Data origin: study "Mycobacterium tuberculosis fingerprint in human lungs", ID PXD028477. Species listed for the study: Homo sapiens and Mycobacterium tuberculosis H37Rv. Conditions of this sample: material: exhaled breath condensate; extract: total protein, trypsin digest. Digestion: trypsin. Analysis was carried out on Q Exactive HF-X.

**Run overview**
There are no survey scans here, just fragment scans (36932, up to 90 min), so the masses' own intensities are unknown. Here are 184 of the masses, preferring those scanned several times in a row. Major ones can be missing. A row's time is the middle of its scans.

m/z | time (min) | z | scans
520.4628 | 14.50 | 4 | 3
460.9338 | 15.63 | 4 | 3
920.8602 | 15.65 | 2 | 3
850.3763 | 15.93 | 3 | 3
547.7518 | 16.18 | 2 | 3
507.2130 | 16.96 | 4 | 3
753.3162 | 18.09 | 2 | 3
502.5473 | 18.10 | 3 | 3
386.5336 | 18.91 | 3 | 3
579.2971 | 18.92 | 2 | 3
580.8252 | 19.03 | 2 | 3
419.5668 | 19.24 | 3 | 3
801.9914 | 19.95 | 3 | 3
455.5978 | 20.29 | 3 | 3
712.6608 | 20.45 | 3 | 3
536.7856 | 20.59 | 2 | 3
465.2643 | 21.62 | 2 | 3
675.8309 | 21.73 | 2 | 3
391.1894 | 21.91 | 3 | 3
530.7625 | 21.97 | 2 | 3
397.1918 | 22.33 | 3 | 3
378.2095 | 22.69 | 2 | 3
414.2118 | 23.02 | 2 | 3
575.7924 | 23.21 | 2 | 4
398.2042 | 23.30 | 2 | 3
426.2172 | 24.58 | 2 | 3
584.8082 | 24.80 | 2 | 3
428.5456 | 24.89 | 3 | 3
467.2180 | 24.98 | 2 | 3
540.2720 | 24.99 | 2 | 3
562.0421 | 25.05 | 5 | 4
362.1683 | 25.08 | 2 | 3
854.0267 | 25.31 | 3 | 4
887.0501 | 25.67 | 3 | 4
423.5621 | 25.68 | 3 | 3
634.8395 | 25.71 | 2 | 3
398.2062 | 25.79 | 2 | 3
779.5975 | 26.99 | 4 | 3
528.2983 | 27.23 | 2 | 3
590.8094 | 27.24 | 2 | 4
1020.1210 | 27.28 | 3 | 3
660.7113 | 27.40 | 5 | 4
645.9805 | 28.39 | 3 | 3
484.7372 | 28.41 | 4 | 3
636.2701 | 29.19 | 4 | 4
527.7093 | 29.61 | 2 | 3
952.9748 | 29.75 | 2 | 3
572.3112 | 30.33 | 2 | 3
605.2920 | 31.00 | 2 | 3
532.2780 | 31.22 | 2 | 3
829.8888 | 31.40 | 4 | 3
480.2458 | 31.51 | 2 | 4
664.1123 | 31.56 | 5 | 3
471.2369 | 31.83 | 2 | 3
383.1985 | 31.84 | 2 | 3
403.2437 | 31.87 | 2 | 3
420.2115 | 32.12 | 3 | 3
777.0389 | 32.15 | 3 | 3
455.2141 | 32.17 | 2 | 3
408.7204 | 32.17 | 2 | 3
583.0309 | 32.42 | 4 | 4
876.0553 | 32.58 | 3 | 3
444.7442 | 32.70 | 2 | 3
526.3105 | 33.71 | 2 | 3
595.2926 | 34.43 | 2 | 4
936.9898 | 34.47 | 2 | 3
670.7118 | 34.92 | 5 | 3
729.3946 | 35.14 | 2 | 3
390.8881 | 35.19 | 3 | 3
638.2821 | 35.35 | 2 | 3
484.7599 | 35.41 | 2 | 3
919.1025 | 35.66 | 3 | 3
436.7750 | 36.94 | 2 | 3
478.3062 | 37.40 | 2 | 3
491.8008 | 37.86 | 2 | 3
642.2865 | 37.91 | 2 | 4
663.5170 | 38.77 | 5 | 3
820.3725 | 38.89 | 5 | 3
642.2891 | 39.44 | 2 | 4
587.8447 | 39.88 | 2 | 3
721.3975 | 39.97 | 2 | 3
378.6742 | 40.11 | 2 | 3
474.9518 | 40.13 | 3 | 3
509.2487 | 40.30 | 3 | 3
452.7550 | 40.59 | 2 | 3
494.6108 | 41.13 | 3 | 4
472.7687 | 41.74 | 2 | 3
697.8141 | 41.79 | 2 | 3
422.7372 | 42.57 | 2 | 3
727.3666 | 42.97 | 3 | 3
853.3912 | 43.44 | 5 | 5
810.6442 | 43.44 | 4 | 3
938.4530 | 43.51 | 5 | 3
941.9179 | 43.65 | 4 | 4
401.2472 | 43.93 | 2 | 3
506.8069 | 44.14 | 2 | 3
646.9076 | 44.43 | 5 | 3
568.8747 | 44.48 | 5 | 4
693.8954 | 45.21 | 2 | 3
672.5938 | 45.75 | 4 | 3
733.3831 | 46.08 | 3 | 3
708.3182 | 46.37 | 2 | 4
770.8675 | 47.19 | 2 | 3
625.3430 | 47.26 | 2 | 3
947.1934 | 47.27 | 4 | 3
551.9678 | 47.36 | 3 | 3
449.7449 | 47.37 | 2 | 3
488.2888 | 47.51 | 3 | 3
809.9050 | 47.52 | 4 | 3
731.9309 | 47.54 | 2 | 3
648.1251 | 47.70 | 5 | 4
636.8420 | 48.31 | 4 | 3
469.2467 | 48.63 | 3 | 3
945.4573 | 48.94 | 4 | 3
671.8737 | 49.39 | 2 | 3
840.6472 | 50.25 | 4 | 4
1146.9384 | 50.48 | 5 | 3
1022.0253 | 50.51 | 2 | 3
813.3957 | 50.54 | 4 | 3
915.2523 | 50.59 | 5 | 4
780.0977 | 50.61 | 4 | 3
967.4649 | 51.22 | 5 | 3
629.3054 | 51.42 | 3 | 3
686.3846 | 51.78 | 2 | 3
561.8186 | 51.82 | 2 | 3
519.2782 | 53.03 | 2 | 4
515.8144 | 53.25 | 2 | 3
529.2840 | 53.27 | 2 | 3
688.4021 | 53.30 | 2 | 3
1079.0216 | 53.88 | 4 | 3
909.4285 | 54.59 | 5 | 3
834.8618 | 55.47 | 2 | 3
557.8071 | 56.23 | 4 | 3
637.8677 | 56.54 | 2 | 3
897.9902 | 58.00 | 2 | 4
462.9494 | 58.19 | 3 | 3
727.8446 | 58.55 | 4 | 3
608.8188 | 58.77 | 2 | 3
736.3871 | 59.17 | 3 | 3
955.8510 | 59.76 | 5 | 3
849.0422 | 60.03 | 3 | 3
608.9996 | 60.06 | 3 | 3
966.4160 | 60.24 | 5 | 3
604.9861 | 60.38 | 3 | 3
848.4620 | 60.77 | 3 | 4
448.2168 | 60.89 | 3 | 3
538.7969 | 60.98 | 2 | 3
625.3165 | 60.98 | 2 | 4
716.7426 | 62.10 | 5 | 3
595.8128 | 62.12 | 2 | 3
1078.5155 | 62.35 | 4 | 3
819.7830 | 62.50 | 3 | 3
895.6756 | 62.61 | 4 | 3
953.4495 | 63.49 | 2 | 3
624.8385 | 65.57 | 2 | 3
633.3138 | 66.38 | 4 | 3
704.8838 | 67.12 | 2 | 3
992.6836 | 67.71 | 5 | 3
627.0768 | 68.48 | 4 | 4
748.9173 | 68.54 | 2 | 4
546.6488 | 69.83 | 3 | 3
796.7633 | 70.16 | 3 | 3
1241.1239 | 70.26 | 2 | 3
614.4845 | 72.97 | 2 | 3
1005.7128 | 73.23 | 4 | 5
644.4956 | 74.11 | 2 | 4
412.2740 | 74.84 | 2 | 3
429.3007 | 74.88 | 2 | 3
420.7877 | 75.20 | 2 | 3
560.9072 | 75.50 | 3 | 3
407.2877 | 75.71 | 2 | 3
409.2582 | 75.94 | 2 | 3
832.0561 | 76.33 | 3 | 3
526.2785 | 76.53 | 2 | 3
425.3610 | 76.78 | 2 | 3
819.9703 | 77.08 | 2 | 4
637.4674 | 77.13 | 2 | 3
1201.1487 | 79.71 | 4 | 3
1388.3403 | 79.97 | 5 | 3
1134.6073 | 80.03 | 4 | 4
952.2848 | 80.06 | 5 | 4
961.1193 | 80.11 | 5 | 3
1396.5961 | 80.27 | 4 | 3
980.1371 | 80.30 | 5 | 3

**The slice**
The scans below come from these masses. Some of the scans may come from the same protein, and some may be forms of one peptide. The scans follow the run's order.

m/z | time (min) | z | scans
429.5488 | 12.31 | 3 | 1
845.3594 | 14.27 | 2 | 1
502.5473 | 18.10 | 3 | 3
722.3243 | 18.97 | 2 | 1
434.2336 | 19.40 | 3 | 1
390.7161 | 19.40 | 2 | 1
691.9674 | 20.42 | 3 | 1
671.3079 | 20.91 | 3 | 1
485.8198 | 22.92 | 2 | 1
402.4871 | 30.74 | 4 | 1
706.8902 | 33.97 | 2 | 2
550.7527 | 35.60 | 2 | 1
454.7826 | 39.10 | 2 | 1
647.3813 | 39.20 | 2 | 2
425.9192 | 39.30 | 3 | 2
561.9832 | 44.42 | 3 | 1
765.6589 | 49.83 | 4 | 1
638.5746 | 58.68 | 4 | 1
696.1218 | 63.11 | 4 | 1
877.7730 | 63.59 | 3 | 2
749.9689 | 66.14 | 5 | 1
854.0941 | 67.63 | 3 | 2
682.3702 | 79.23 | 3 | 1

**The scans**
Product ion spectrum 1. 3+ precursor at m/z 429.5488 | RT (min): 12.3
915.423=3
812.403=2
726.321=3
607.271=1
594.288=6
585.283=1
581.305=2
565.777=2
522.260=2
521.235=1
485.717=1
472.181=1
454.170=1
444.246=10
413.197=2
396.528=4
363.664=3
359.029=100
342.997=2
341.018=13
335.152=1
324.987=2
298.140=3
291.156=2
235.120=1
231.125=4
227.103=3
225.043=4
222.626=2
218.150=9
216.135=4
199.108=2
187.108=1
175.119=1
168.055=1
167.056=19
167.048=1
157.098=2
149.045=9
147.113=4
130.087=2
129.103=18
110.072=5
Sequence: VGSKCCKHPEAK (confidence 0.99)
Marked peaks: 147.113 y1; 218.150 y2; 444.246 y4; 222.626 y4^2+; 581.305 y5; 291.156 y5^2+; 812.403 y7; 915.423 y8; 522.260 y9^2+; 565.777 y10^2+; 594.288 y11^2+; 396.528 y11^3+; 157.098 b2; 130.087 y1-17; 585.283 y11-18^2+; 413.197 b8-18^2+; 129.103 a2; 216.135 a3; 298.140 PEA internal; 472.181 CCKH internal; 110.072 imm H

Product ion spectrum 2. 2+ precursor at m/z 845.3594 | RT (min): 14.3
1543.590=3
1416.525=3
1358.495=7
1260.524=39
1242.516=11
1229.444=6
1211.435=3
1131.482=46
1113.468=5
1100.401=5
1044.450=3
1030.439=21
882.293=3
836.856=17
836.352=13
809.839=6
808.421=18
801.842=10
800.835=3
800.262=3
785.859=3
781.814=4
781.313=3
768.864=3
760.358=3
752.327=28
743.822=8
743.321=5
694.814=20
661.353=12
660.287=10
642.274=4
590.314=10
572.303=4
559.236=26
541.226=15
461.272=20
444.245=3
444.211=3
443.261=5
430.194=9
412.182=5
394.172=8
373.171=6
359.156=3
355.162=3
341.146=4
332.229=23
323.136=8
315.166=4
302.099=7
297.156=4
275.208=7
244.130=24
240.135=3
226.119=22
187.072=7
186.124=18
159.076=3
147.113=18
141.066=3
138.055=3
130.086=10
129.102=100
Sequence: ADDKETC[Cysteinyl]FAEEGKK (confidence 0.90)
Marked peaks: 147.113 y1; 275.208 y2; 332.229 y3; 461.272 y4; 590.314 y5; 661.353 y6; 808.421 y7; 1030.439 y8; 1131.482 y9; 1260.524 y10; 694.814 y11^2+; 752.327 y12^2+; 809.839 y13^2+; 187.072 b2; 302.099 b3; 430.194 b4; 559.236 b5; 660.287 b6; 882.293 b7; 1100.401 b9; 1229.444 b10; 1358.495 b11; 129.102 y1-18; 130.086 y1-17; 443.261 y4-18; 444.245 y4-17; 572.303 y5-18; 1113.468 y9-18; 1242.516 y10-18; 743.321 y12-18^2+; 800.835 y13-18^2+; 412.182 b4-18; 541.226 b5-18; 642.274 b6-18; 1211.435 b10-18; 159.076 a2; 836.352 p-18^2+; 186.124 GK internal; 244.130 DK internal; 297.156 EGK-18 internal; 315.166 EGK internal; 355.162 DKE-18 internal; 359.156 DDK internal; 373.171 DKE internal; 444.211 EEGK internal; 743.822 y12-18^2+ isotope; 836.856 p-18^2+ isotope

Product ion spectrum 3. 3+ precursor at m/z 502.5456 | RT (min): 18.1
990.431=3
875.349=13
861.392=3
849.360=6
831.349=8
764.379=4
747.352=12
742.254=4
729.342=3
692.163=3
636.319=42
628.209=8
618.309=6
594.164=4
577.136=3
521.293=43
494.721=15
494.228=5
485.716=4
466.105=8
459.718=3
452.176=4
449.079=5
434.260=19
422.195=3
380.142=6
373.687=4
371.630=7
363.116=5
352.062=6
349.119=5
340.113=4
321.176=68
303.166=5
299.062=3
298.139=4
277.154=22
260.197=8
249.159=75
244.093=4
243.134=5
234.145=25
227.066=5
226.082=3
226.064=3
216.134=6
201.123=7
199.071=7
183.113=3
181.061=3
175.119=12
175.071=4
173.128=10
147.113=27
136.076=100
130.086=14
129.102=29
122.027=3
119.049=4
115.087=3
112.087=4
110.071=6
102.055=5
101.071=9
Sequence: YIC[Cysteinyl]ENQDSISSK (confidence 0.90)
Marked peaks: 147.113 y1; 234.145 y2; 321.176 y3; 434.260 y4; 521.293 y5; 636.319 y6; 764.379 y7; 277.154 b2; 628.209 b4; 742.254 b5; 129.102 y1-18; 130.086 y1-17; 216.134 y2-18; 303.166 y3-18; 618.309 y6-18; 747.352 y7-17; 373.687 y7-18^2+; 861.392 y8-17; 990.431 y9-17; 249.159 a2; 173.128 SI-28 internal; 175.071 SS internal; 183.113 SI-18 internal; 201.123 SI internal; 226.082 EN-18 internal; 244.093 EN internal; 352.062 C[Cysteinyl]E internal; 466.105 C[Cysteinyl]EN internal; 594.164 C[Cysteinyl]ENQ internal; 101.071 imm Q; 102.055 imm E; 136.076 imm Y

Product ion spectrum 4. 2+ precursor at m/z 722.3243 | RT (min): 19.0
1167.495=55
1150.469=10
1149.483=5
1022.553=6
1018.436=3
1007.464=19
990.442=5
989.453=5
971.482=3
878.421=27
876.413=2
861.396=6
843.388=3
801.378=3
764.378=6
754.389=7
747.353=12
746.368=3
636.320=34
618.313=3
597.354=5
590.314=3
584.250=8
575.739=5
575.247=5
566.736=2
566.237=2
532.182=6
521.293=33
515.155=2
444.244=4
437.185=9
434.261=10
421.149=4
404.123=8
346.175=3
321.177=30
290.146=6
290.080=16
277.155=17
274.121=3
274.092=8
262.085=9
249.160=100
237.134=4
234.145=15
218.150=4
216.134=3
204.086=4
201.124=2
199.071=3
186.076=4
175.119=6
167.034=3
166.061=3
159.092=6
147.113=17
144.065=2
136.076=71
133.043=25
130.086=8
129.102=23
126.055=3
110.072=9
Relative to scan 3, this peptide measures about 61.98 Da lighter. The peaks in common include scan 3's b2, y1, y2, y3, y4, y5, y6 and y7.
Sequence: YIC[Carbamidomethyl]ENQDSISSK (confidence 0.99)
Marked peaks: 147.113 y1; 234.145 y2; 321.177 y3; 434.261 y4; 521.293 y5; 636.320 y6; 764.378 y7; 878.421 y8; 1007.464 y9; 1167.495 y10; 584.250 y10^2+; 277.155 b2; 437.185 b3; 129.102 y1-18; 130.086 y1-17; 216.134 y2-18; 618.313 y6-18; 746.368 y7-18; 747.353 y7-17; 861.396 y8-17; 989.453 y9-18; 990.442 y9-17; 1149.483 y10-18; 1150.469 y10-17; 575.247 y10-18^2+; 575.739 y10-17^2+; 249.160 a2; 201.124 SI internal; 262.085 C[Carbamidomethyl]E-28 internal; 274.121 IC[Carbamidomethyl] internal; 290.080 C[Carbamidomethyl]E internal; 404.123 C[Carbamidomethyl]EN internal; 532.182 C[Carbamidomethyl]ENQ internal; 133.043 imm C(cam); 136.076 imm Y

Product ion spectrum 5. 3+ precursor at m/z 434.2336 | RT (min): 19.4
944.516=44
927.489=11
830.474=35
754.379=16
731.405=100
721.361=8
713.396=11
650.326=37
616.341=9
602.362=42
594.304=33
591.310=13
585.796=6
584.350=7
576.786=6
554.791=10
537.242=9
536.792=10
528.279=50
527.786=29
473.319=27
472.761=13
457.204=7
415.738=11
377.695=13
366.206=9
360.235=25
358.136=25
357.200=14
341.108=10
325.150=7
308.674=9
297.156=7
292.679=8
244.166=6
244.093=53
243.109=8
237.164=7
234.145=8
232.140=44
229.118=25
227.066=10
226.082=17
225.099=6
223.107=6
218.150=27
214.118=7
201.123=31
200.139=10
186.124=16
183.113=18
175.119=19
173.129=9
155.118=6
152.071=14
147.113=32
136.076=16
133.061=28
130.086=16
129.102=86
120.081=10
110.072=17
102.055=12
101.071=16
Sequence: IDQNVEELKGR (confidence 0.99)
Marked peaks: 175.119 y1; 232.140 y2; 360.235 y3; 473.319 y4; 237.164 y4^2+; 602.362 y5; 731.405 y6; 366.206 y6^2+; 830.474 y7; 415.738 y7^2+; 944.516 y8; 472.761 y8^2+; 536.792 y9^2+; 594.304 y10^2+; 229.118 b2; 584.350 y5-18; 292.679 y5-18^2+; 713.396 y6-18; 357.200 y6-18^2+; 927.489 y8-17; 527.786 y9-18^2+; 528.279 y9-17^2+; 585.796 y10-17^2+; 554.791 b10-18^2+; 201.123 a2; 186.124 KG internal; 214.118 NV internal; 243.109 QN internal; 244.093 DQ internal; 358.136 DQN internal; 457.204 DQNV internal; 101.071 imm Q; 102.055 imm E

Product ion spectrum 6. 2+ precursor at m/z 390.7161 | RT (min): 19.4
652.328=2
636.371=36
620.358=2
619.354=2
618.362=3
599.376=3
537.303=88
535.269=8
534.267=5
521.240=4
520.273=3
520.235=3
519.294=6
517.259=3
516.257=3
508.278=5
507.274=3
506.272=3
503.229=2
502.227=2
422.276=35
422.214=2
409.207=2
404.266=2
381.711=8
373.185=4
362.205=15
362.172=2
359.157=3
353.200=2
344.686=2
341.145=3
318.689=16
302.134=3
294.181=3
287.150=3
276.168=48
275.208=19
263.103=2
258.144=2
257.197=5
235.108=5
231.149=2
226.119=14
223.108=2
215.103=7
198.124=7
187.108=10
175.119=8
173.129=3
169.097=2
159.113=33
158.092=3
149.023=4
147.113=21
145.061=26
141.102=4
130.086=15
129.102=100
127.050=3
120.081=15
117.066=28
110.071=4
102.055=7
Sequence: GSVDFKK (confidence 0.99)
Marked peaks: 147.113 y1; 275.208 y2; 422.276 y3; 537.303 y4; 636.371 y5; 318.689 y5^2+; 362.205 y6^2+; 145.061 b2; 359.157 b4; 129.102 y1-18; 130.086 y1-17; 257.197 y2-18; 404.266 y3-18; 519.294 y4-18; 520.273 y4-17; 618.362 y5-18; 353.200 y6-18^2+; 127.050 b2-18; 226.119 b3-18; 341.145 b4-18; 117.066 a2; 381.711 p-18^2+; 159.113 SV-28 internal; 169.097 SV-18 internal; 187.108 SV internal; 215.103 VD internal; 235.108 DF-28 internal; 263.103 DF internal; 276.168 FK internal; 302.134 SVD internal; 362.172 VDF internal; 120.081 imm F

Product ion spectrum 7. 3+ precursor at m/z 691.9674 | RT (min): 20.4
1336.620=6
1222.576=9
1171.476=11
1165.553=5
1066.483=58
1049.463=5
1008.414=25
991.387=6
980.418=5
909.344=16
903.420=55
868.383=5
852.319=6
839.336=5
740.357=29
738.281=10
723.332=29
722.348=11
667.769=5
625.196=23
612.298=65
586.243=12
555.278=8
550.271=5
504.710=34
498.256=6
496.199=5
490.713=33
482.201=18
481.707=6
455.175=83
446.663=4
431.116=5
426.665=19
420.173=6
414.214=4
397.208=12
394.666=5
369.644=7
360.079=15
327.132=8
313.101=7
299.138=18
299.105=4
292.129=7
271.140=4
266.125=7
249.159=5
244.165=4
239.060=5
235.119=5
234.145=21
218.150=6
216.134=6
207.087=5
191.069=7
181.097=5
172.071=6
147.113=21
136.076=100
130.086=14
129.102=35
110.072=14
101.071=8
Sequence: C[Cysteinyl]HAGHLNGVYYQGGTYSK (confidence 0.85)
Marked peaks: 147.113 y1; 234.145 y2; 397.208 y3; 498.256 y4; 555.278 y5; 612.298 y6; 740.357 y7; 903.420 y8; 1066.483 y9; 1165.553 y10; 1222.576 y11; 1336.620 y12; 360.079 b2; 431.116 b3; 625.196 b5; 313.101 b5^2+; 738.281 b6; 369.644 b6^2+; 852.319 b7; 426.665 b7^2+; 909.344 b8; 455.175 b8^2+; 1008.414 b9; 504.710 b9^2+; 1171.476 b10; 586.243 b10^2+; 667.769 b11^2+; 129.102 y1-18; 130.086 y1-17; 216.134 y2-18; 722.348 y7-18; 723.332 y7-17; 1049.463 y9-17; 446.663 b8-17^2+; 991.387 b9-17; 496.199 b9-17^2+; 980.418 a9; 172.071 NG internal; 266.125 HAG internal; 271.140 NGV internal; 292.129 YQ internal; 299.138 YY-28 internal; 327.132 YY internal; 101.071 imm Q; 110.072 imm H; 136.076 imm Y

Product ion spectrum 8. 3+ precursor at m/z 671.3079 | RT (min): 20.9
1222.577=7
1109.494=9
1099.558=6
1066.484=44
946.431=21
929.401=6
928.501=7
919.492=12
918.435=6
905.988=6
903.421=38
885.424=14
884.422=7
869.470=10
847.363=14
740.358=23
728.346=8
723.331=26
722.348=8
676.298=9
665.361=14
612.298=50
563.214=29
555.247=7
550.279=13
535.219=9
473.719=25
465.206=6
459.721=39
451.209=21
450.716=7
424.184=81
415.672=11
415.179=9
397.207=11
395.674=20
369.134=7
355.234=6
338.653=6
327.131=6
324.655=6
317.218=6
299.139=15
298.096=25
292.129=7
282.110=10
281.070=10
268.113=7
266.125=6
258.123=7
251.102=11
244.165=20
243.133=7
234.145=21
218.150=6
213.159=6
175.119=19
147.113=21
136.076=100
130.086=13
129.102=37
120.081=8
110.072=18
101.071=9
Against scan 7, this peptide measures about 61.98 Da lighter. The peaks in common include that scan's y1, y2, y3, y6, y7, y8, y9 and y11. Moved by the same mass, divided by the ion's charge: that scan's b2 to 298.096, b3 to 369.134, b5 to 563.214, b5^2+ to 282.110, b6 to 676.298.
Sequence: C[Carbamidomethyl]HAGHLNGVYYQGGTYSK (confidence 0.99)
Marked peaks: 147.113 y1; 234.145 y2; 397.207 y3; 612.298 y6; 740.358 y7; 903.421 y8; 1066.484 y9; 1222.577 y11; 298.096 b2; 369.134 b3; 563.214 b5; 282.110 b5^2+; 676.298 b6; 338.653 b6^2+; 395.674 b7^2+; 847.363 b8; 424.184 b8^2+; 946.431 b9; 473.719 b9^2+; 1109.494 b10; 555.247 b10^2+; 129.102 y1-18; 130.086 y1-17; 722.348 y7-18; 723.331 y7-17; 415.179 b8-18^2+; 415.672 b8-17^2+; 929.401 b9-17; 465.206 b9-17^2+; 535.219 a5; 918.435 a9; 251.102 YS internal; 266.125 HAG internal; 292.129 YQ internal; 299.139 YY-28 internal; 327.131 YY internal; 101.071 imm Q; 110.072 imm H; 136.076 imm Y

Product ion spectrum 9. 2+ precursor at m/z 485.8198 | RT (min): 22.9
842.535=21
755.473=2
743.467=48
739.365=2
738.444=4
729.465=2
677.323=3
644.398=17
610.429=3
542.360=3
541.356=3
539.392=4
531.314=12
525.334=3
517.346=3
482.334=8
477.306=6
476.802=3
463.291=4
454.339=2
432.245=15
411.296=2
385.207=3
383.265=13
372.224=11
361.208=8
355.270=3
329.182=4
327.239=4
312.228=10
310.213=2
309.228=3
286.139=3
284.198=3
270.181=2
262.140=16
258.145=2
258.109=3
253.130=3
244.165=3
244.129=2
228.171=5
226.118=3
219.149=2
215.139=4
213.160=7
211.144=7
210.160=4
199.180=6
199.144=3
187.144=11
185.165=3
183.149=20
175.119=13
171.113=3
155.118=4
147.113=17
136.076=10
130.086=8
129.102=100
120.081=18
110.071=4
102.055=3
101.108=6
Sequence: IVVGIKVDK (confidence 0.70) / VIRLKVDK (confidence 0.25)
More than one peptide fits the precursor and some of the fragments.
Marked peaks, assuming the first: 147.113 y1; 262.140 y2; 361.208 y3; 213.160 b2; 312.228 b3; 482.334 b5; 610.429 b6; 129.102 y1-18; 130.086 y1-17; 244.129 y2-18; 185.165 a2; 454.339 a5; 477.306 p-17^2+; 101.108 imm K

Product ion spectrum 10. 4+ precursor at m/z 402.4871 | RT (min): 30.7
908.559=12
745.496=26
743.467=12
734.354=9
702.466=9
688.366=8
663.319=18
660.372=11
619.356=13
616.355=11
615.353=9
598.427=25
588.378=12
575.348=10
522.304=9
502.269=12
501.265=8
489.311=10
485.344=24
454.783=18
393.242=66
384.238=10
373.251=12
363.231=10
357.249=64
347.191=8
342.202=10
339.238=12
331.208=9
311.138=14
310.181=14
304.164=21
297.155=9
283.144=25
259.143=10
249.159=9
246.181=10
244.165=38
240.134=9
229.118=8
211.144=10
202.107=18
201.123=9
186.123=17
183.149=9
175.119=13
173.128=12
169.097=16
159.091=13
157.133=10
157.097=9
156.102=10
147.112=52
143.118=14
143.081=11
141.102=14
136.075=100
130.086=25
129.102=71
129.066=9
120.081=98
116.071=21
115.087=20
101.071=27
Sequence: GAK[Carbamidomethyl]QSGLYFIKPLK (confidence 0.65)
Marked peaks: 147.112 y1; 357.249 y3; 485.344 y4; 598.427 y5; 745.496 y6; 373.251 y6^2+; 908.559 y7; 454.783 y7^2+; 129.066 b2; 129.102 y1-18; 130.086 y1-17; 339.238 y3-18; 297.155 b3-17; 101.071 a2; 183.149 PL-28 internal; 211.144 PL internal; 283.144 YF-28 internal; 311.138 YF internal; 120.081 imm F; 136.075 imm Y

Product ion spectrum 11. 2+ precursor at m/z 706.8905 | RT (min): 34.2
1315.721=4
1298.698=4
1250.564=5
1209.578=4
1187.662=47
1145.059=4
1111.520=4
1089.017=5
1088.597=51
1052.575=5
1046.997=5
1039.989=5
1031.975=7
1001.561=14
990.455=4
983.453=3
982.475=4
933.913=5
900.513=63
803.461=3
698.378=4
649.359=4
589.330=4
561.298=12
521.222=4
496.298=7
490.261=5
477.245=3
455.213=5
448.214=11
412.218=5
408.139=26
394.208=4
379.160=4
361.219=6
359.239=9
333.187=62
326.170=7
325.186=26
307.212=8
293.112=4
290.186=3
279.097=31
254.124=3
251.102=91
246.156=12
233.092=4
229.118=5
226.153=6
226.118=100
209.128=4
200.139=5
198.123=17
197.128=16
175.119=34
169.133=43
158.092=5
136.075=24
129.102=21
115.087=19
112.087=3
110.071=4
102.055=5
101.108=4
Sequence: PQVSTPTLVEVSR (confidence 0.99)
Marked peaks: 175.119 y1; 361.219 y3; 490.261 y4; 589.330 y5; 803.461 y7; 900.513 y8; 1001.561 y9; 1088.597 y10; 1187.662 y11; 1315.721 y12; 226.118 b2; 325.186 b3; 412.218 b4; 158.092 y1-17; 1298.698 y12-17; 649.359 y12-18^2+; 394.208 b4-18; 198.123 a2; 698.378 p-17^2+; 229.118 VE internal; 102.055 imm E; 112.087 imm R-17

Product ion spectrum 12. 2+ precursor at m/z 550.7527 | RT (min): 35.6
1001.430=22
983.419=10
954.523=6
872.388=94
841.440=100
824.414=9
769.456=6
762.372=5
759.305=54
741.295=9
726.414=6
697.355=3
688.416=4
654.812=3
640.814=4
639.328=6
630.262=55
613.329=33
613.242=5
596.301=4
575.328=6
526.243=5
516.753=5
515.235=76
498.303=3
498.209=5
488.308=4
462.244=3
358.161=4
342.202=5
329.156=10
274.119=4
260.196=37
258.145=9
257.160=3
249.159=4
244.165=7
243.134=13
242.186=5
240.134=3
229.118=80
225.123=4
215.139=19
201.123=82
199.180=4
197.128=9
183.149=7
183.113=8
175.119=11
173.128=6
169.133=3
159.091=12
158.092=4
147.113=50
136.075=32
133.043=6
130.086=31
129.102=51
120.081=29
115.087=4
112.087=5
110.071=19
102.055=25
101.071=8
Sequence: VELEDWN[Ammonia-loss]GR (confidence 0.70)
Marked peaks: 175.119 y1; 329.156 y3; 515.235 y4; 630.262 y5; 759.305 y6; 872.388 y7; 1001.430 y8; 229.118 b2; 342.202 b3; 158.092 y1-17; 498.209 y4-17; 741.295 y6-18; 983.419 y8-18; 201.123 a2; 215.139 EL-28 internal; 225.123 EL-18 internal; 243.134 EL internal; 358.161 LED internal; 102.055 imm E; 112.087 imm R-17; 159.091 imm W

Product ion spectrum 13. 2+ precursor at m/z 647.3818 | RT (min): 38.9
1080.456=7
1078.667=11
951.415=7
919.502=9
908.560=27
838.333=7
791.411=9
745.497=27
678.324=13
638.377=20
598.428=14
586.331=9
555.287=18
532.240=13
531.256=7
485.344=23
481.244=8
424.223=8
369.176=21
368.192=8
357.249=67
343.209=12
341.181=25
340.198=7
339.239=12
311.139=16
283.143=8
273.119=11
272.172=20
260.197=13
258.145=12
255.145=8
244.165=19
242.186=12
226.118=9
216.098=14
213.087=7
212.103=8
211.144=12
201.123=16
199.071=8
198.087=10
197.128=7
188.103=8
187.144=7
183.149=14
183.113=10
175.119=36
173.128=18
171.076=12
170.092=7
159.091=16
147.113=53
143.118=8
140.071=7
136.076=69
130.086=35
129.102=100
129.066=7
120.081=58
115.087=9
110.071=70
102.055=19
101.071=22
Sequence: QSGLYFIKPLK (confidence 0.99)
Marked peaks: 147.113 y1; 260.197 y2; 357.249 y3; 485.344 y4; 598.428 y5; 745.497 y6; 908.560 y7; 1078.667 y9; 216.098 b2; 273.119 b3; 129.102 y1-18; 130.086 y1-17; 242.186 y2-18; 339.239 y3-18; 198.087 b2-18; 199.071 b2-17; 368.192 b4-18; 369.176 b4-17; 531.256 b5-18; 532.240 b5-17; 678.324 b6-18; 791.411 b7-18; 919.502 b8-18; 101.071 a1; 188.103 a2; 638.377 p-18^2+; 183.149 PL-28 internal; 211.144 PL internal; 258.145 SGL internal; 283.143 YF-28 internal; 311.139 YF internal; 424.223 LYF internal; 481.244 GLYF internal; 120.081 imm F; 136.076 imm Y

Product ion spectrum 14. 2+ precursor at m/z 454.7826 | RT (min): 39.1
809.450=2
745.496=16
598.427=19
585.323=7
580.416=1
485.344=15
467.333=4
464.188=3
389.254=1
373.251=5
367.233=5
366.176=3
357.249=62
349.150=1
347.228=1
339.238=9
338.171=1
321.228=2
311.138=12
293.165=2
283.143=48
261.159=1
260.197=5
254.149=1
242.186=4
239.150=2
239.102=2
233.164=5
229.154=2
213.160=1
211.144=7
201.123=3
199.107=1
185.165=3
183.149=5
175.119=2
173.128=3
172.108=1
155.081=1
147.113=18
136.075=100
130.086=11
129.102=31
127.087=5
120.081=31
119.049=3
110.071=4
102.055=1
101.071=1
Against scan 13, the neutral mass is about 385.20 Da lighter. Shared peaks include scan 13's y1, y2, y3, y4, y5 and y6.
Sequence: YFIKPLK (confidence 0.99)
Marked peaks: 147.113 y1; 260.197 y2; 357.249 y3; 485.344 y4; 598.427 y5; 745.496 y6; 373.251 y6^2+; 311.138 b2; 129.102 y1-18; 130.086 y1-17; 242.186 y2-18; 339.238 y3-18; 467.333 y4-18; 283.143 a2; 183.149 PL-28 internal; 211.144 PL internal; 233.164 FI-28 internal; 261.159 FI internal; 389.254 FIK internal; 120.081 imm F; 136.075 imm Y

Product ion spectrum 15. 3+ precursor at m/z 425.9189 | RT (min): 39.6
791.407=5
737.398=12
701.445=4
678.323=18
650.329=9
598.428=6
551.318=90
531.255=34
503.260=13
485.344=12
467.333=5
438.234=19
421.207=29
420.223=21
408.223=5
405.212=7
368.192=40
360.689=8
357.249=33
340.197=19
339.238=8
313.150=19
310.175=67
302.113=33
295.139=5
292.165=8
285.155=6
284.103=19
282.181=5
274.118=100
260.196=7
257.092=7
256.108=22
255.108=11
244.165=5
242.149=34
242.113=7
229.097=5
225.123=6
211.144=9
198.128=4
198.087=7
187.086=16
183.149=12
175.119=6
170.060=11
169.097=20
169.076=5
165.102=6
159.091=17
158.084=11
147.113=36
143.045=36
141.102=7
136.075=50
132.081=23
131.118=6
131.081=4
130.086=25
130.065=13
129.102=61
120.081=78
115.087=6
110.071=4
Relative to scan 13, this peptide measures about 18.01 Da lighter. Recurring here: scan 13's y1, y2, y3, y4 and y5. Moved by the same mass: that scan's b2 to 198.087, b3 to 255.108.
Sequence: QS[Dehydrated]GLYFIKPLK (confidence 0.55)
Marked peaks: 147.113 y1; 260.196 y2; 357.249 y3; 485.344 y4; 598.428 y5; 198.087 b2; 255.108 b3; 368.192 b4; 531.255 b5; 678.323 b6; 791.407 b7; 129.102 y1-18; 130.086 y1-17; 339.238 y3-18; 467.333 y4-18; 340.197 a4; 503.260 a5; 650.329 a6; 120.081 imm F; 136.075 imm Y

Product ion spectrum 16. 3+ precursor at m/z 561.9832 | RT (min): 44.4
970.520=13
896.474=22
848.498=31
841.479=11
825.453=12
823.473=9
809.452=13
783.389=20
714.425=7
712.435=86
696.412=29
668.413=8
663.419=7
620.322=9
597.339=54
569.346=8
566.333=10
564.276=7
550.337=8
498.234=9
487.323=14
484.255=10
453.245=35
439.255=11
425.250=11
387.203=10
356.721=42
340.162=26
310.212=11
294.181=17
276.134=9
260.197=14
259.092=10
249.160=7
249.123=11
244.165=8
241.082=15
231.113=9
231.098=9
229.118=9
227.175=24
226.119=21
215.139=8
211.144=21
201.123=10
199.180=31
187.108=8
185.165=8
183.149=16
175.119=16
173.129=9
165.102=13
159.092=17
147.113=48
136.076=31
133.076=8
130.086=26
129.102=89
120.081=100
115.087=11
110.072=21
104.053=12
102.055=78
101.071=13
Sequence: EFKPLVEEPQNLIK (confidence 0.90)
Marked peaks: 147.113 y1; 260.197 y2; 487.323 y4; 244.165 y4^2+; 712.435 y6; 356.721 y6^2+; 841.479 y7; 970.520 y8; 714.425 b6; 129.102 y1-18; 130.086 y1-17; 823.473 y7-18; 387.203 b3-18; 484.255 b4-18; 597.339 b5-18; 696.412 b6-18; 825.453 b7-18; 102.055 a1; 249.123 a2; 183.149 PL-28 internal; 199.180 LI-28 internal; 201.123 VE-28 internal; 211.144 PL internal; 226.119 PQ internal; 227.175 LI internal; 229.118 VE internal; 231.098 EE-28 internal; 241.082 EE-18 internal; 259.092 EE internal; 310.212 PLV internal; 340.162 PQN internal; 439.255 PLVE internal; 453.245 PQNL internal; 566.333 PQNLI internal; 101.071 imm Q; 120.081 imm F

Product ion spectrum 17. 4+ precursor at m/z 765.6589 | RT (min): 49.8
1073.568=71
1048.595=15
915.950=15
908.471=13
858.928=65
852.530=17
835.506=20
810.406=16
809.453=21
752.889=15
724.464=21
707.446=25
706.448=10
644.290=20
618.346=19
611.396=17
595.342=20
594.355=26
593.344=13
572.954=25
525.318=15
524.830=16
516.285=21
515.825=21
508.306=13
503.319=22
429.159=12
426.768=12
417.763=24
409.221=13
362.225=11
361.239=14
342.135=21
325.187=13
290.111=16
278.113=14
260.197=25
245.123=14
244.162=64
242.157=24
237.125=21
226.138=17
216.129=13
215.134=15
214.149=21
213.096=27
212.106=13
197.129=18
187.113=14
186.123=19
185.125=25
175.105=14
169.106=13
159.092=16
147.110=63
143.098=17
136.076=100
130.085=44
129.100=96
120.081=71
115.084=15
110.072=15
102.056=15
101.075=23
Sequence: QLIK[Carbamidomethyl]AIQLTYNPDESSKPNMIDAATLK (confidence 0.35)
Marked peaks: 260.197 y2; 503.319 y5; 618.346 y6; 1073.568 y10; 752.889 y14^2+; 810.406 y15^2+; 858.928 y16^2+; 572.954 y16^3+; 915.950 y17^2+; 852.530 b7; 426.768 b7^2+; 130.085 y1-17; 594.355 b5-17; 707.446 b6-17; 835.506 b7-17; 417.763 b7-18^2+; 524.830 b9-18^2+; 525.318 b9-17^2+; 278.113 YN internal; 429.159 PDES internal; 644.290 PDESSK internal; 102.056 imm E; 136.076 imm Y

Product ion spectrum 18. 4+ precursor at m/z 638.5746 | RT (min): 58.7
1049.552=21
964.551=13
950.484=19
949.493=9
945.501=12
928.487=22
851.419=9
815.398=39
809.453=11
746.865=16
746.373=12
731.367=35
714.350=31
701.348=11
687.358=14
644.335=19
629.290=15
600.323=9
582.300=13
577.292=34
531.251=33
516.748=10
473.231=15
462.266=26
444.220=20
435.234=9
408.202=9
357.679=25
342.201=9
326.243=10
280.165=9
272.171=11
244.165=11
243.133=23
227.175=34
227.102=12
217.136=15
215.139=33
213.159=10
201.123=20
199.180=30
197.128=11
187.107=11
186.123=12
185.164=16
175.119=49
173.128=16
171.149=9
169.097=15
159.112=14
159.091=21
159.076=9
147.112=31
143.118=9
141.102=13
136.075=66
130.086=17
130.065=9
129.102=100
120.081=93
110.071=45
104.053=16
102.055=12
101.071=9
Sequence: K[Carbamidomethyl]MLEEIMKYEASILTHDSSIR (confidence 0.15) / KMLEEIMK[Carbamidomethyl]YEASILTHDSSIR (confidence 0.15)
Positional isomers that this scan does not fully resolve.
Marked peaks, assuming the first: 175.119 y1; 462.266 y4; 577.292 y5; 714.350 y6; 357.679 y6^2+; 815.398 y7; 408.202 y7^2+; 928.487 y8; 600.323 y11^2+; 746.373 y13^2+; 746.865 b12-18^2+; 102.055 imm E; 104.053 imm M; 110.071 imm H; 136.075 imm Y

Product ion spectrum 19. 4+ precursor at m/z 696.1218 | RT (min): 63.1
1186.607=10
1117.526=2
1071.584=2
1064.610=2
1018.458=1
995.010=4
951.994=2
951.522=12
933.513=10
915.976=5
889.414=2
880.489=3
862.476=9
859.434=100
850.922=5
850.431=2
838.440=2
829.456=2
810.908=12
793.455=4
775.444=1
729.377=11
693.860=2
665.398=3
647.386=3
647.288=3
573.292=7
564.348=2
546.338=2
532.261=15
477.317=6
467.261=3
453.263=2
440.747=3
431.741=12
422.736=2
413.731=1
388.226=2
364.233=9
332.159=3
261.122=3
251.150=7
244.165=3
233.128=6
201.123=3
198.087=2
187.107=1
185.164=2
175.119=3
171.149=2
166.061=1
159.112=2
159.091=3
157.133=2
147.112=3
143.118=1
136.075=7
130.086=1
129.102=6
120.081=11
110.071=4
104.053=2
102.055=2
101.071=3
Sequence: IHLISTQSAIPYALRVELEDWNGR (confidence 0.99)
Marked peaks: 175.119 y1; 532.261 y4; 647.288 y5; 889.414 y7; 1018.458 y8; 1117.526 y9; 693.860 y11^2+; 729.377 y12^2+; 810.908 y13^2+; 859.434 y14^2+; 573.292 y14^3+; 915.976 y15^2+; 995.010 y17^2+; 251.150 b2; 364.233 b3; 477.317 b4; 564.348 b5; 665.398 b6; 793.455 b7; 880.489 b8; 440.747 b8^2+; 951.522 b9; 1064.610 b10; 850.431 y14-18^2+; 850.922 y14-17^2+; 546.338 b5-18; 647.386 b6-18; 775.444 b7-18; 388.226 b7-18^2+; 862.476 b8-18; 431.741 b8-18^2+; 933.513 b9-18; 467.261 b9-18^2+; 201.123 IS internal; 233.128 PY-28 internal; 261.122 PY internal; 332.159 PYA internal; 101.071 imm Q; 102.055 imm E; 110.071 imm H; 136.075 imm Y; 159.091 imm W

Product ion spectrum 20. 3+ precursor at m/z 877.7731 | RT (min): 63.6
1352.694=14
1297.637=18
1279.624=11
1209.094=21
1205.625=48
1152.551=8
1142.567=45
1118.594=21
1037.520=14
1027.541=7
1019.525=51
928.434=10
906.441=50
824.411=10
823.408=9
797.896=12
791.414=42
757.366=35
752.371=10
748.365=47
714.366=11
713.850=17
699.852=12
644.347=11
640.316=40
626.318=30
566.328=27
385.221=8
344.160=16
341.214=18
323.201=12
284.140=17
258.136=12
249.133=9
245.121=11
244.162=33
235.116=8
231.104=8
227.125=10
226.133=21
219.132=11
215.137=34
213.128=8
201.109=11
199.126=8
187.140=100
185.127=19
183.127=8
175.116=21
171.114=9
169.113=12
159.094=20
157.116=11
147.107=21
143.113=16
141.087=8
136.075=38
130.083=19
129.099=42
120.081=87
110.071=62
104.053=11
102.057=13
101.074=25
Sequence: TILDDLRAEDHFSVIDFNQNIR (confidence 0.99)
Marked peaks: 175.116 y1; 644.347 y5; 791.414 y6; 906.441 y7; 1019.525 y8; 1118.594 y9; 1205.625 y10; 1352.694 y11; 1037.520 y17^2+; 1152.551 y19^2+; 1209.094 y20^2+; 215.137 b2; 1027.541 b9; 1142.567 b10; 1279.624 b11; 640.316 b11^2+; 713.850 b12^2+; 757.366 b13^2+; 385.221 y3-17; 748.365 b13-18^2+; 797.896 b14-18^2+; 110.071 imm H; 120.081 imm F

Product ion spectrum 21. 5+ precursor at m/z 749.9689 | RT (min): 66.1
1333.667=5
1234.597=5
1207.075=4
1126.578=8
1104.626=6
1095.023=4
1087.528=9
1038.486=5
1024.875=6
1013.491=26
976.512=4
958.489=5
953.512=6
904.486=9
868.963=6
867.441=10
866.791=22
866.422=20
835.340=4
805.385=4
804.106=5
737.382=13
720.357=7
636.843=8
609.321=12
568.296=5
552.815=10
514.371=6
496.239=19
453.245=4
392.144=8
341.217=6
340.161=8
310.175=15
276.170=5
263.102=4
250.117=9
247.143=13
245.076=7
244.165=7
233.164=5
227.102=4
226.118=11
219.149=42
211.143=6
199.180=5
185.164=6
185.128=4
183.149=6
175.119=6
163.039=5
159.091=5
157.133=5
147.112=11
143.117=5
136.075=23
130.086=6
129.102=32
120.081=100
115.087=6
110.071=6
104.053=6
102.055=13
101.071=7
Sequence: VFDEFKPLVEEPQNLIKQNC[Cysteinyl]ELFEQLGEYK (confidence 0.35)
Marked peaks: 147.112 y1; 310.175 y2; 496.239 y4; 609.321 y5; 737.382 y6; 866.422 y7; 1013.491 y8; 1126.578 y9; 1207.075 y19^2+; 247.143 b2; 976.512 b8; 1333.667 b11; 129.102 y1-18; 130.086 y1-17; 720.357 y6-17; 219.149 a2; 183.149 PL-28 internal; 211.143 PL internal; 226.118 PQ internal; 227.102 EP internal; 245.076 DE internal; 263.102 FD internal; 276.170 FK internal; 340.161 PQN internal; 341.217 NLI internal; 392.144 FDE internal; 453.245 PQNL internal; 568.296 PLVEE internal; 101.071 imm Q; 102.055 imm E; 120.081 imm F; 136.075 imm Y

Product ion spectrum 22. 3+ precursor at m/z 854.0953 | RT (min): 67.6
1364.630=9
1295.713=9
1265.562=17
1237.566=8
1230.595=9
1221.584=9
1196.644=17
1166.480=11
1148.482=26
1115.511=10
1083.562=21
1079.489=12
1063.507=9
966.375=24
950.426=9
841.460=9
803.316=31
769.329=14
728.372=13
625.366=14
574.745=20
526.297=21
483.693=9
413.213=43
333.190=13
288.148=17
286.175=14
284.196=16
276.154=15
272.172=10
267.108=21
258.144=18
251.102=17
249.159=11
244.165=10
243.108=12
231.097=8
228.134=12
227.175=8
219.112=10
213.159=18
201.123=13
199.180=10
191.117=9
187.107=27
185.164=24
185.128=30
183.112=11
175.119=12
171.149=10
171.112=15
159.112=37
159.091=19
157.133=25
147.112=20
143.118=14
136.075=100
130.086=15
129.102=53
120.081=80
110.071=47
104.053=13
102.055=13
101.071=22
Sequence: RMPCAEDYLSVVLNQLCVLHEK (confidence 0.99)
Marked peaks: 147.112 y1; 276.154 y2; 413.213 y3; 526.297 y4; 625.366 y5; 728.372 y6; 841.460 y7; 1083.562 y9; 1196.644 y10; 1295.713 y11; 288.148 b2; 803.316 b7; 966.375 b8; 483.693 b8^2+; 1265.562 b11; 1364.630 b12; 129.102 y1-18; 130.086 y1-17; 258.144 y2-18; 1148.482 b10-18; 574.745 b10-18^2+; 1237.566 a11; 159.112 SV-28 internal; 183.112 LS-18 internal; 185.164 VL-28 internal; 187.107 SV internal; 201.123 LS internal; 213.159 VL internal; 228.134 LN internal; 243.108 NQ internal; 267.108 HE internal; 286.175 SVV internal; 101.071 imm Q; 102.055 imm E; 104.053 imm M; 110.071 imm H; 136.075 imm Y

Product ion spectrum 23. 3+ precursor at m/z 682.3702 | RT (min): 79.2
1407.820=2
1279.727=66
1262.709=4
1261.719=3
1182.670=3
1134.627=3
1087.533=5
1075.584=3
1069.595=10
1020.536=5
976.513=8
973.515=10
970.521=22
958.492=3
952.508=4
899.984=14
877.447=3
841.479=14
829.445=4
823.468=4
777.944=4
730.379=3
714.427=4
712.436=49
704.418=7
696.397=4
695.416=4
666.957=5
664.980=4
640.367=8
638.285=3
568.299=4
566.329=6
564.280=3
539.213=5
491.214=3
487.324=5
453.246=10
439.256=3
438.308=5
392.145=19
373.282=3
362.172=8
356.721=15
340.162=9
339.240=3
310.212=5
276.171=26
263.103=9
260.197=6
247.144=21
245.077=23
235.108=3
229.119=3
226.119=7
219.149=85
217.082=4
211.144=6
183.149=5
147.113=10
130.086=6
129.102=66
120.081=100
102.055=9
Against scan 16, the neutral mass is about 361.16 Da heavier. Shared peaks include scan 16's y1, y2, y4, y6, y6^2+, y7 and y8. Shifted by that mass: scan 16's b6 to 1075.584 (b9 here).
Sequence: VFDEFKPLVEEPQNLIK (confidence 0.99)
Marked peaks: 147.113 y1; 260.197 y2; 373.282 y3; 487.324 y4; 712.436 y6; 356.721 y6^2+; 841.479 y7; 970.521 y8; 1069.595 y9; 1182.670 y10; 1279.727 y11; 640.367 y11^2+; 1407.820 y12; 704.418 y12^2+; 777.944 y13^2+; 899.984 y15^2+; 973.515 y16^2+; 247.144 b2; 362.172 b3; 491.214 b4; 638.285 b5; 976.513 b8; 1075.584 b9; 129.102 y1-18; 130.086 y1-17; 695.416 y6-17; 823.468 y7-18; 952.508 y8-18; 1261.719 y11-18; 1262.709 y11-17; 219.149 a2; 183.149 PL-28 internal; 211.144 PL internal; 217.082 DE-28 internal; 226.119 PQ internal; 229.119 VE internal; 235.108 FD-28 internal; 245.077 DE internal; 263.103 FD internal; 276.171 FK internal; 310.212 PLV internal; 339.240 KPL internal; 340.162 PQN internal; 392.145 FDE internal; 438.308 KPLV internal; 439.256 PLVE internal; 453.246 PQNL internal; 539.213 FDEF internal; 566.329 PQNLI internal; 568.299 PLVEE internal; 102.055 imm E; 120.081 imm F

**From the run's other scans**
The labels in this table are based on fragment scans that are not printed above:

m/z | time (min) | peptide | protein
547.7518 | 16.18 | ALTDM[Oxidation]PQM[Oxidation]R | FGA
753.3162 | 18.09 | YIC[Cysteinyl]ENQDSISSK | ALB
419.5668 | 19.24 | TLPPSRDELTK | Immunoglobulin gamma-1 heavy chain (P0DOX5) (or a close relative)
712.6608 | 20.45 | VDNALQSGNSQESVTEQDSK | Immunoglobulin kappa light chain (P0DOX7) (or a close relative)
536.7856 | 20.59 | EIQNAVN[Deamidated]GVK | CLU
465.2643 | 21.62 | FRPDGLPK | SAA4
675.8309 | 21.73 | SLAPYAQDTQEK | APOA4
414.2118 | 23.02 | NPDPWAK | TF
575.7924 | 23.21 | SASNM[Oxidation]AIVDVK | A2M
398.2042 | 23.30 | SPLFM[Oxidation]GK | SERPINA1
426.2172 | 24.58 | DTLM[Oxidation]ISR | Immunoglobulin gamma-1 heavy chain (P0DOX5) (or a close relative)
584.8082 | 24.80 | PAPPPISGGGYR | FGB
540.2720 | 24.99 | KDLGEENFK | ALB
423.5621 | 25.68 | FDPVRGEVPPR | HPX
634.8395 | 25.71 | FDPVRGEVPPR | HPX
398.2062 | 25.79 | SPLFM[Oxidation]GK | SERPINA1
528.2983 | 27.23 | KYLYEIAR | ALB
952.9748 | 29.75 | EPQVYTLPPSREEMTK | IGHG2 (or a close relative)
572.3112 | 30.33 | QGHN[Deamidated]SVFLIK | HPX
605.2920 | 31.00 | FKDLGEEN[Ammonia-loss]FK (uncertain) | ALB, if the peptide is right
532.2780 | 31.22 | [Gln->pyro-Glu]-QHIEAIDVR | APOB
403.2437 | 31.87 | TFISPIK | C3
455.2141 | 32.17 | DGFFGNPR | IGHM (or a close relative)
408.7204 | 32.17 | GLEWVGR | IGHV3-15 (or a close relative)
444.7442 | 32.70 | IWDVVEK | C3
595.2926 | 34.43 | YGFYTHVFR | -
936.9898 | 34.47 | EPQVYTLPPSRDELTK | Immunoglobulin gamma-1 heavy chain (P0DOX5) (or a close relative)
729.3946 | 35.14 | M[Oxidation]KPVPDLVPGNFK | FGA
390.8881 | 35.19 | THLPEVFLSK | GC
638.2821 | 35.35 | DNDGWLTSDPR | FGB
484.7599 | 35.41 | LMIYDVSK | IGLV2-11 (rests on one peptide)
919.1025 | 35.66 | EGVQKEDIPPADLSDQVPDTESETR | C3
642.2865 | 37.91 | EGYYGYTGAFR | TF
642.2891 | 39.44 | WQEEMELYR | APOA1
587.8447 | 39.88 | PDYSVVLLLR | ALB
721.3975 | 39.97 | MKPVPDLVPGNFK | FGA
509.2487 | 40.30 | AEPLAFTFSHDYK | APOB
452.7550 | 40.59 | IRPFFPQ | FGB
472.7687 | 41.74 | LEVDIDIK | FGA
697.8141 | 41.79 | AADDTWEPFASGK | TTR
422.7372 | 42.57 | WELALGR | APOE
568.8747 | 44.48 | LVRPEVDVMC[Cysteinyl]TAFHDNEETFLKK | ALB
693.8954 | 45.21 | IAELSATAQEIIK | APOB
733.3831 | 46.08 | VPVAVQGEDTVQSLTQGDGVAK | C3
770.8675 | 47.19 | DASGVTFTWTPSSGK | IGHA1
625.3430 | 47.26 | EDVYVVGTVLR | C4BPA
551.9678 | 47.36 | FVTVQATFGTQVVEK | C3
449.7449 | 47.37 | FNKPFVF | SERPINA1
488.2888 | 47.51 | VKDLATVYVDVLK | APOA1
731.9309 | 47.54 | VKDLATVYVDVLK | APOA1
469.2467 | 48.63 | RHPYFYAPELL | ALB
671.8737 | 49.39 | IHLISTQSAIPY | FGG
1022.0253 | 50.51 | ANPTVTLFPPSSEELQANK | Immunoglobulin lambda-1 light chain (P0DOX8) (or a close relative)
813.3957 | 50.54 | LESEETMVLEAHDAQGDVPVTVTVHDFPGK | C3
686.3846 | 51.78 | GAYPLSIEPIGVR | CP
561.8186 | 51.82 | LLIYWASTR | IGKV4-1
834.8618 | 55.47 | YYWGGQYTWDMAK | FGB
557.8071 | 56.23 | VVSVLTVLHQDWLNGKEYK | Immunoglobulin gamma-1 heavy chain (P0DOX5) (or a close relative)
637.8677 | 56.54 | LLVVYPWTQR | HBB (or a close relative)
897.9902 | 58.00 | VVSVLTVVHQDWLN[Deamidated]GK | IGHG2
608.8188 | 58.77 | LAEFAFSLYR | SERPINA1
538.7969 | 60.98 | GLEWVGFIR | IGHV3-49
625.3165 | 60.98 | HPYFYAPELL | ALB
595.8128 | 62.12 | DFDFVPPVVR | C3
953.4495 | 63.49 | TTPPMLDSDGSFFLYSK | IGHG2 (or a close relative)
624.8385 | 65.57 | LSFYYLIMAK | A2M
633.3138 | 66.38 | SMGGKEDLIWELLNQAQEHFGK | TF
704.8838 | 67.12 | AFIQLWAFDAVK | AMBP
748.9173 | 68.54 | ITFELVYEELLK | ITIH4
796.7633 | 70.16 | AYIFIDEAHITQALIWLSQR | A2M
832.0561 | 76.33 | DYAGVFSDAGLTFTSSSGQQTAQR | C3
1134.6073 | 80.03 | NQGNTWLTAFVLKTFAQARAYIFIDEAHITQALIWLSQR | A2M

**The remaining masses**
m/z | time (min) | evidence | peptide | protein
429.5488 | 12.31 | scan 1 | VGSKCCKHPEAK | ALB
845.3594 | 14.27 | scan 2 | ADDKETC[Cysteinyl]FAEEGKK | ALB
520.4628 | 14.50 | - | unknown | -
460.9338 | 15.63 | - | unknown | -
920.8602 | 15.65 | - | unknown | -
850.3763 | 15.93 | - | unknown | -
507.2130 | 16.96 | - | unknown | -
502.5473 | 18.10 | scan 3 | YIC[Cysteinyl]ENQDSISSK | ALB
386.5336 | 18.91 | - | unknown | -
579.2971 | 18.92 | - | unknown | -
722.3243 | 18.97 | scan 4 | YIC[Carbamidomethyl]ENQDSISSK | ALB
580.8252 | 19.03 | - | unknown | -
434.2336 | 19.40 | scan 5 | IDQNVEELKGR | APOA4
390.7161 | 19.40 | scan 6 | GSVDFKK | FGG
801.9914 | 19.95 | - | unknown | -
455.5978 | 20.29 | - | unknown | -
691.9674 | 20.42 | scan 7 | C[Cysteinyl]HAGHLNGVYYQGGTYSK | FGG
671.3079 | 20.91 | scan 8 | C[Carbamidomethyl]HAGHLNGVYYQGGTYSK | FGG
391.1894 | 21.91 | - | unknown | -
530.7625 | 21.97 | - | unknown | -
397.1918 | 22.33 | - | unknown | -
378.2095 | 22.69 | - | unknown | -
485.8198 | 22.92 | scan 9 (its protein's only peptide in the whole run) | IVVGIKVDK (uncertain) | ALDOC, if the peptide is right (rests on one peptide)
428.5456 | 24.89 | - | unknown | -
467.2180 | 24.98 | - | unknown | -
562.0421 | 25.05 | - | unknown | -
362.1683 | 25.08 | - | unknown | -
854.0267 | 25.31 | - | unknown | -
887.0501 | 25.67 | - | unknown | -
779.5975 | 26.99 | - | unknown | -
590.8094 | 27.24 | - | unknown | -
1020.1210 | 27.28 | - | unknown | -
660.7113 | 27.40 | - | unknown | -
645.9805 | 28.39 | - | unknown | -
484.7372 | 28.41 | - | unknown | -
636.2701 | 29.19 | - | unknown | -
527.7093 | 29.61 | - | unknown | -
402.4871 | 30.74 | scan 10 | GAK[Carbamidomethyl]QSGLYFIKPLK (uncertain) | FGG, if the peptide is right
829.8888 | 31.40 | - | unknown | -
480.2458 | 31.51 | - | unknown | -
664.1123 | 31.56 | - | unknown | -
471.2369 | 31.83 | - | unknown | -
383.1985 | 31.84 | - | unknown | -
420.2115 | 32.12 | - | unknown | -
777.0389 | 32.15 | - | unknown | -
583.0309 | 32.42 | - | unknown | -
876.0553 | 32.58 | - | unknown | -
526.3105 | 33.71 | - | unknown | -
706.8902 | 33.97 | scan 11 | PQVSTPTLVEVSR | ALB
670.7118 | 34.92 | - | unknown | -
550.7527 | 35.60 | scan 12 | VELEDWN[Ammonia-loss]GR (uncertain) | FGG, if the peptide is right
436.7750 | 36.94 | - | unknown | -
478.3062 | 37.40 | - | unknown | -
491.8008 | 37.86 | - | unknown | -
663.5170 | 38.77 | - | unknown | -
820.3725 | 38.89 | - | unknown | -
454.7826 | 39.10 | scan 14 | YFIKPLK | FGG
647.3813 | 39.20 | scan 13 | QSGLYFIKPLK | FGG
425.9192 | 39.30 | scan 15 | QS[Dehydrated]GLYFIKPLK (uncertain) | FGG, if the peptide is right
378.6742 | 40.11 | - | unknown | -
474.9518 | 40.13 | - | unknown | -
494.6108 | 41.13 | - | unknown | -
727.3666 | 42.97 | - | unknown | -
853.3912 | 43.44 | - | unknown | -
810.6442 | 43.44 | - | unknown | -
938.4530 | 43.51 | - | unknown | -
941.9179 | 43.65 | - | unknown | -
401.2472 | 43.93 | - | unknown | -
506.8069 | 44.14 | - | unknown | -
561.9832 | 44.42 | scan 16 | EFKPLVEEPQNLIK | ALB
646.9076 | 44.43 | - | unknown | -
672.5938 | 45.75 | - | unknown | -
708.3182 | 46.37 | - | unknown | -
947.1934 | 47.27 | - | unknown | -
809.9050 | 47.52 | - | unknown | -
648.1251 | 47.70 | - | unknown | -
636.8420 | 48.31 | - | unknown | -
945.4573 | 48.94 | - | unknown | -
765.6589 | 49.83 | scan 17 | QLIK[Carbamidomethyl]AIQLTYNPDESSKPNMIDAATLK (only a guess) | FGG, if the peptide is right
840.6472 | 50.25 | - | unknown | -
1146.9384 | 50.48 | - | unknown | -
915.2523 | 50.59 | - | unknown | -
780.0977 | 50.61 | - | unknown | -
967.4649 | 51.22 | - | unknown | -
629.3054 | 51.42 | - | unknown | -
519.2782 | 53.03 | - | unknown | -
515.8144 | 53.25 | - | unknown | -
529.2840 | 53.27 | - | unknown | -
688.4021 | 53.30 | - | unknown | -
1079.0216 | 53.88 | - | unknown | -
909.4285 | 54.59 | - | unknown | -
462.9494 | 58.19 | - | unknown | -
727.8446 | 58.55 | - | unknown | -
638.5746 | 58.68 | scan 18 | K[Carbamidomethyl]MLEEIMKYEASILTHDSSIR (only a guess) | FGG, if the peptide is right
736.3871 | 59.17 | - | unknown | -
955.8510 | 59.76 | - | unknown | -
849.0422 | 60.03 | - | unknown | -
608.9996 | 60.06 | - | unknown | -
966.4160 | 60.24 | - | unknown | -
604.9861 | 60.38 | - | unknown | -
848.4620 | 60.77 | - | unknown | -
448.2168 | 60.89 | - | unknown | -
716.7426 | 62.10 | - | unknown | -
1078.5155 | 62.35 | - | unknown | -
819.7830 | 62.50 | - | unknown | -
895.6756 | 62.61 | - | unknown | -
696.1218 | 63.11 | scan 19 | IHLISTQSAIPYALRVELEDWNGR | FGG
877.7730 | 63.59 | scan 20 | TILDDLRAEDHFSVIDFNQNIR | ITIH2
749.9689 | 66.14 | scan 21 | VFDEFKPLVEEPQNLIKQNC[Cysteinyl]ELFEQLGEYK (only a guess) | ALB, if the peptide is right
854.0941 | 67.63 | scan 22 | RMPCAEDYLSVVLNQLCVLHEK | ALB
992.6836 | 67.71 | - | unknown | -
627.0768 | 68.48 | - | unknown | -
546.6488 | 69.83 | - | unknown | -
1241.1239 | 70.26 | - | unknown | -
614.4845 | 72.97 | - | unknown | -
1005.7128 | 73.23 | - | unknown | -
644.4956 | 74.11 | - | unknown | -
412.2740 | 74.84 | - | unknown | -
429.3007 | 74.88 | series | probably an ethoxylated polymer, one of a series with steps of C2H4O | -
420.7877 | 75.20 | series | probably an ethoxylated polymer, one of a series with steps of C2H4O | -
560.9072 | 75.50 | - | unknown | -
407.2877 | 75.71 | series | probably an ethoxylated polymer, one of a series with steps of C2H4O | -
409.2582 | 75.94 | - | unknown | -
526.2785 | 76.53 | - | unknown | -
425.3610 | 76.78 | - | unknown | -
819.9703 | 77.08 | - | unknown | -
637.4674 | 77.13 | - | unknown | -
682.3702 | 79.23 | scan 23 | VFDEFKPLVEEPQNLIK | ALB
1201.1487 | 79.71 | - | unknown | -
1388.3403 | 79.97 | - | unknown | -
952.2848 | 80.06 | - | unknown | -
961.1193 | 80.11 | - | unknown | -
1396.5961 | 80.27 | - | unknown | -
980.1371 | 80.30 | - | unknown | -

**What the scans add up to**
- Scans 1, 2, 3, 4, 11, 16, 22 and 23: 7 peptides of Albumin (ALB, P02768). These scans cover residues 287-298, 397-413, 440-452, 457-490 and 585-598 of its 609 residues. Scan 21 may belong here too.
- Scans 6, 7, 8, 13, 14 and 19: 5 peptides of Fibrinogen gamma chain (FGG, P02679). These scans cover residues 189-199, 226-232, 259-282 and 365-382 of its 453 residues. Scans 10, 12, 15, 17 and 18 may belong here too.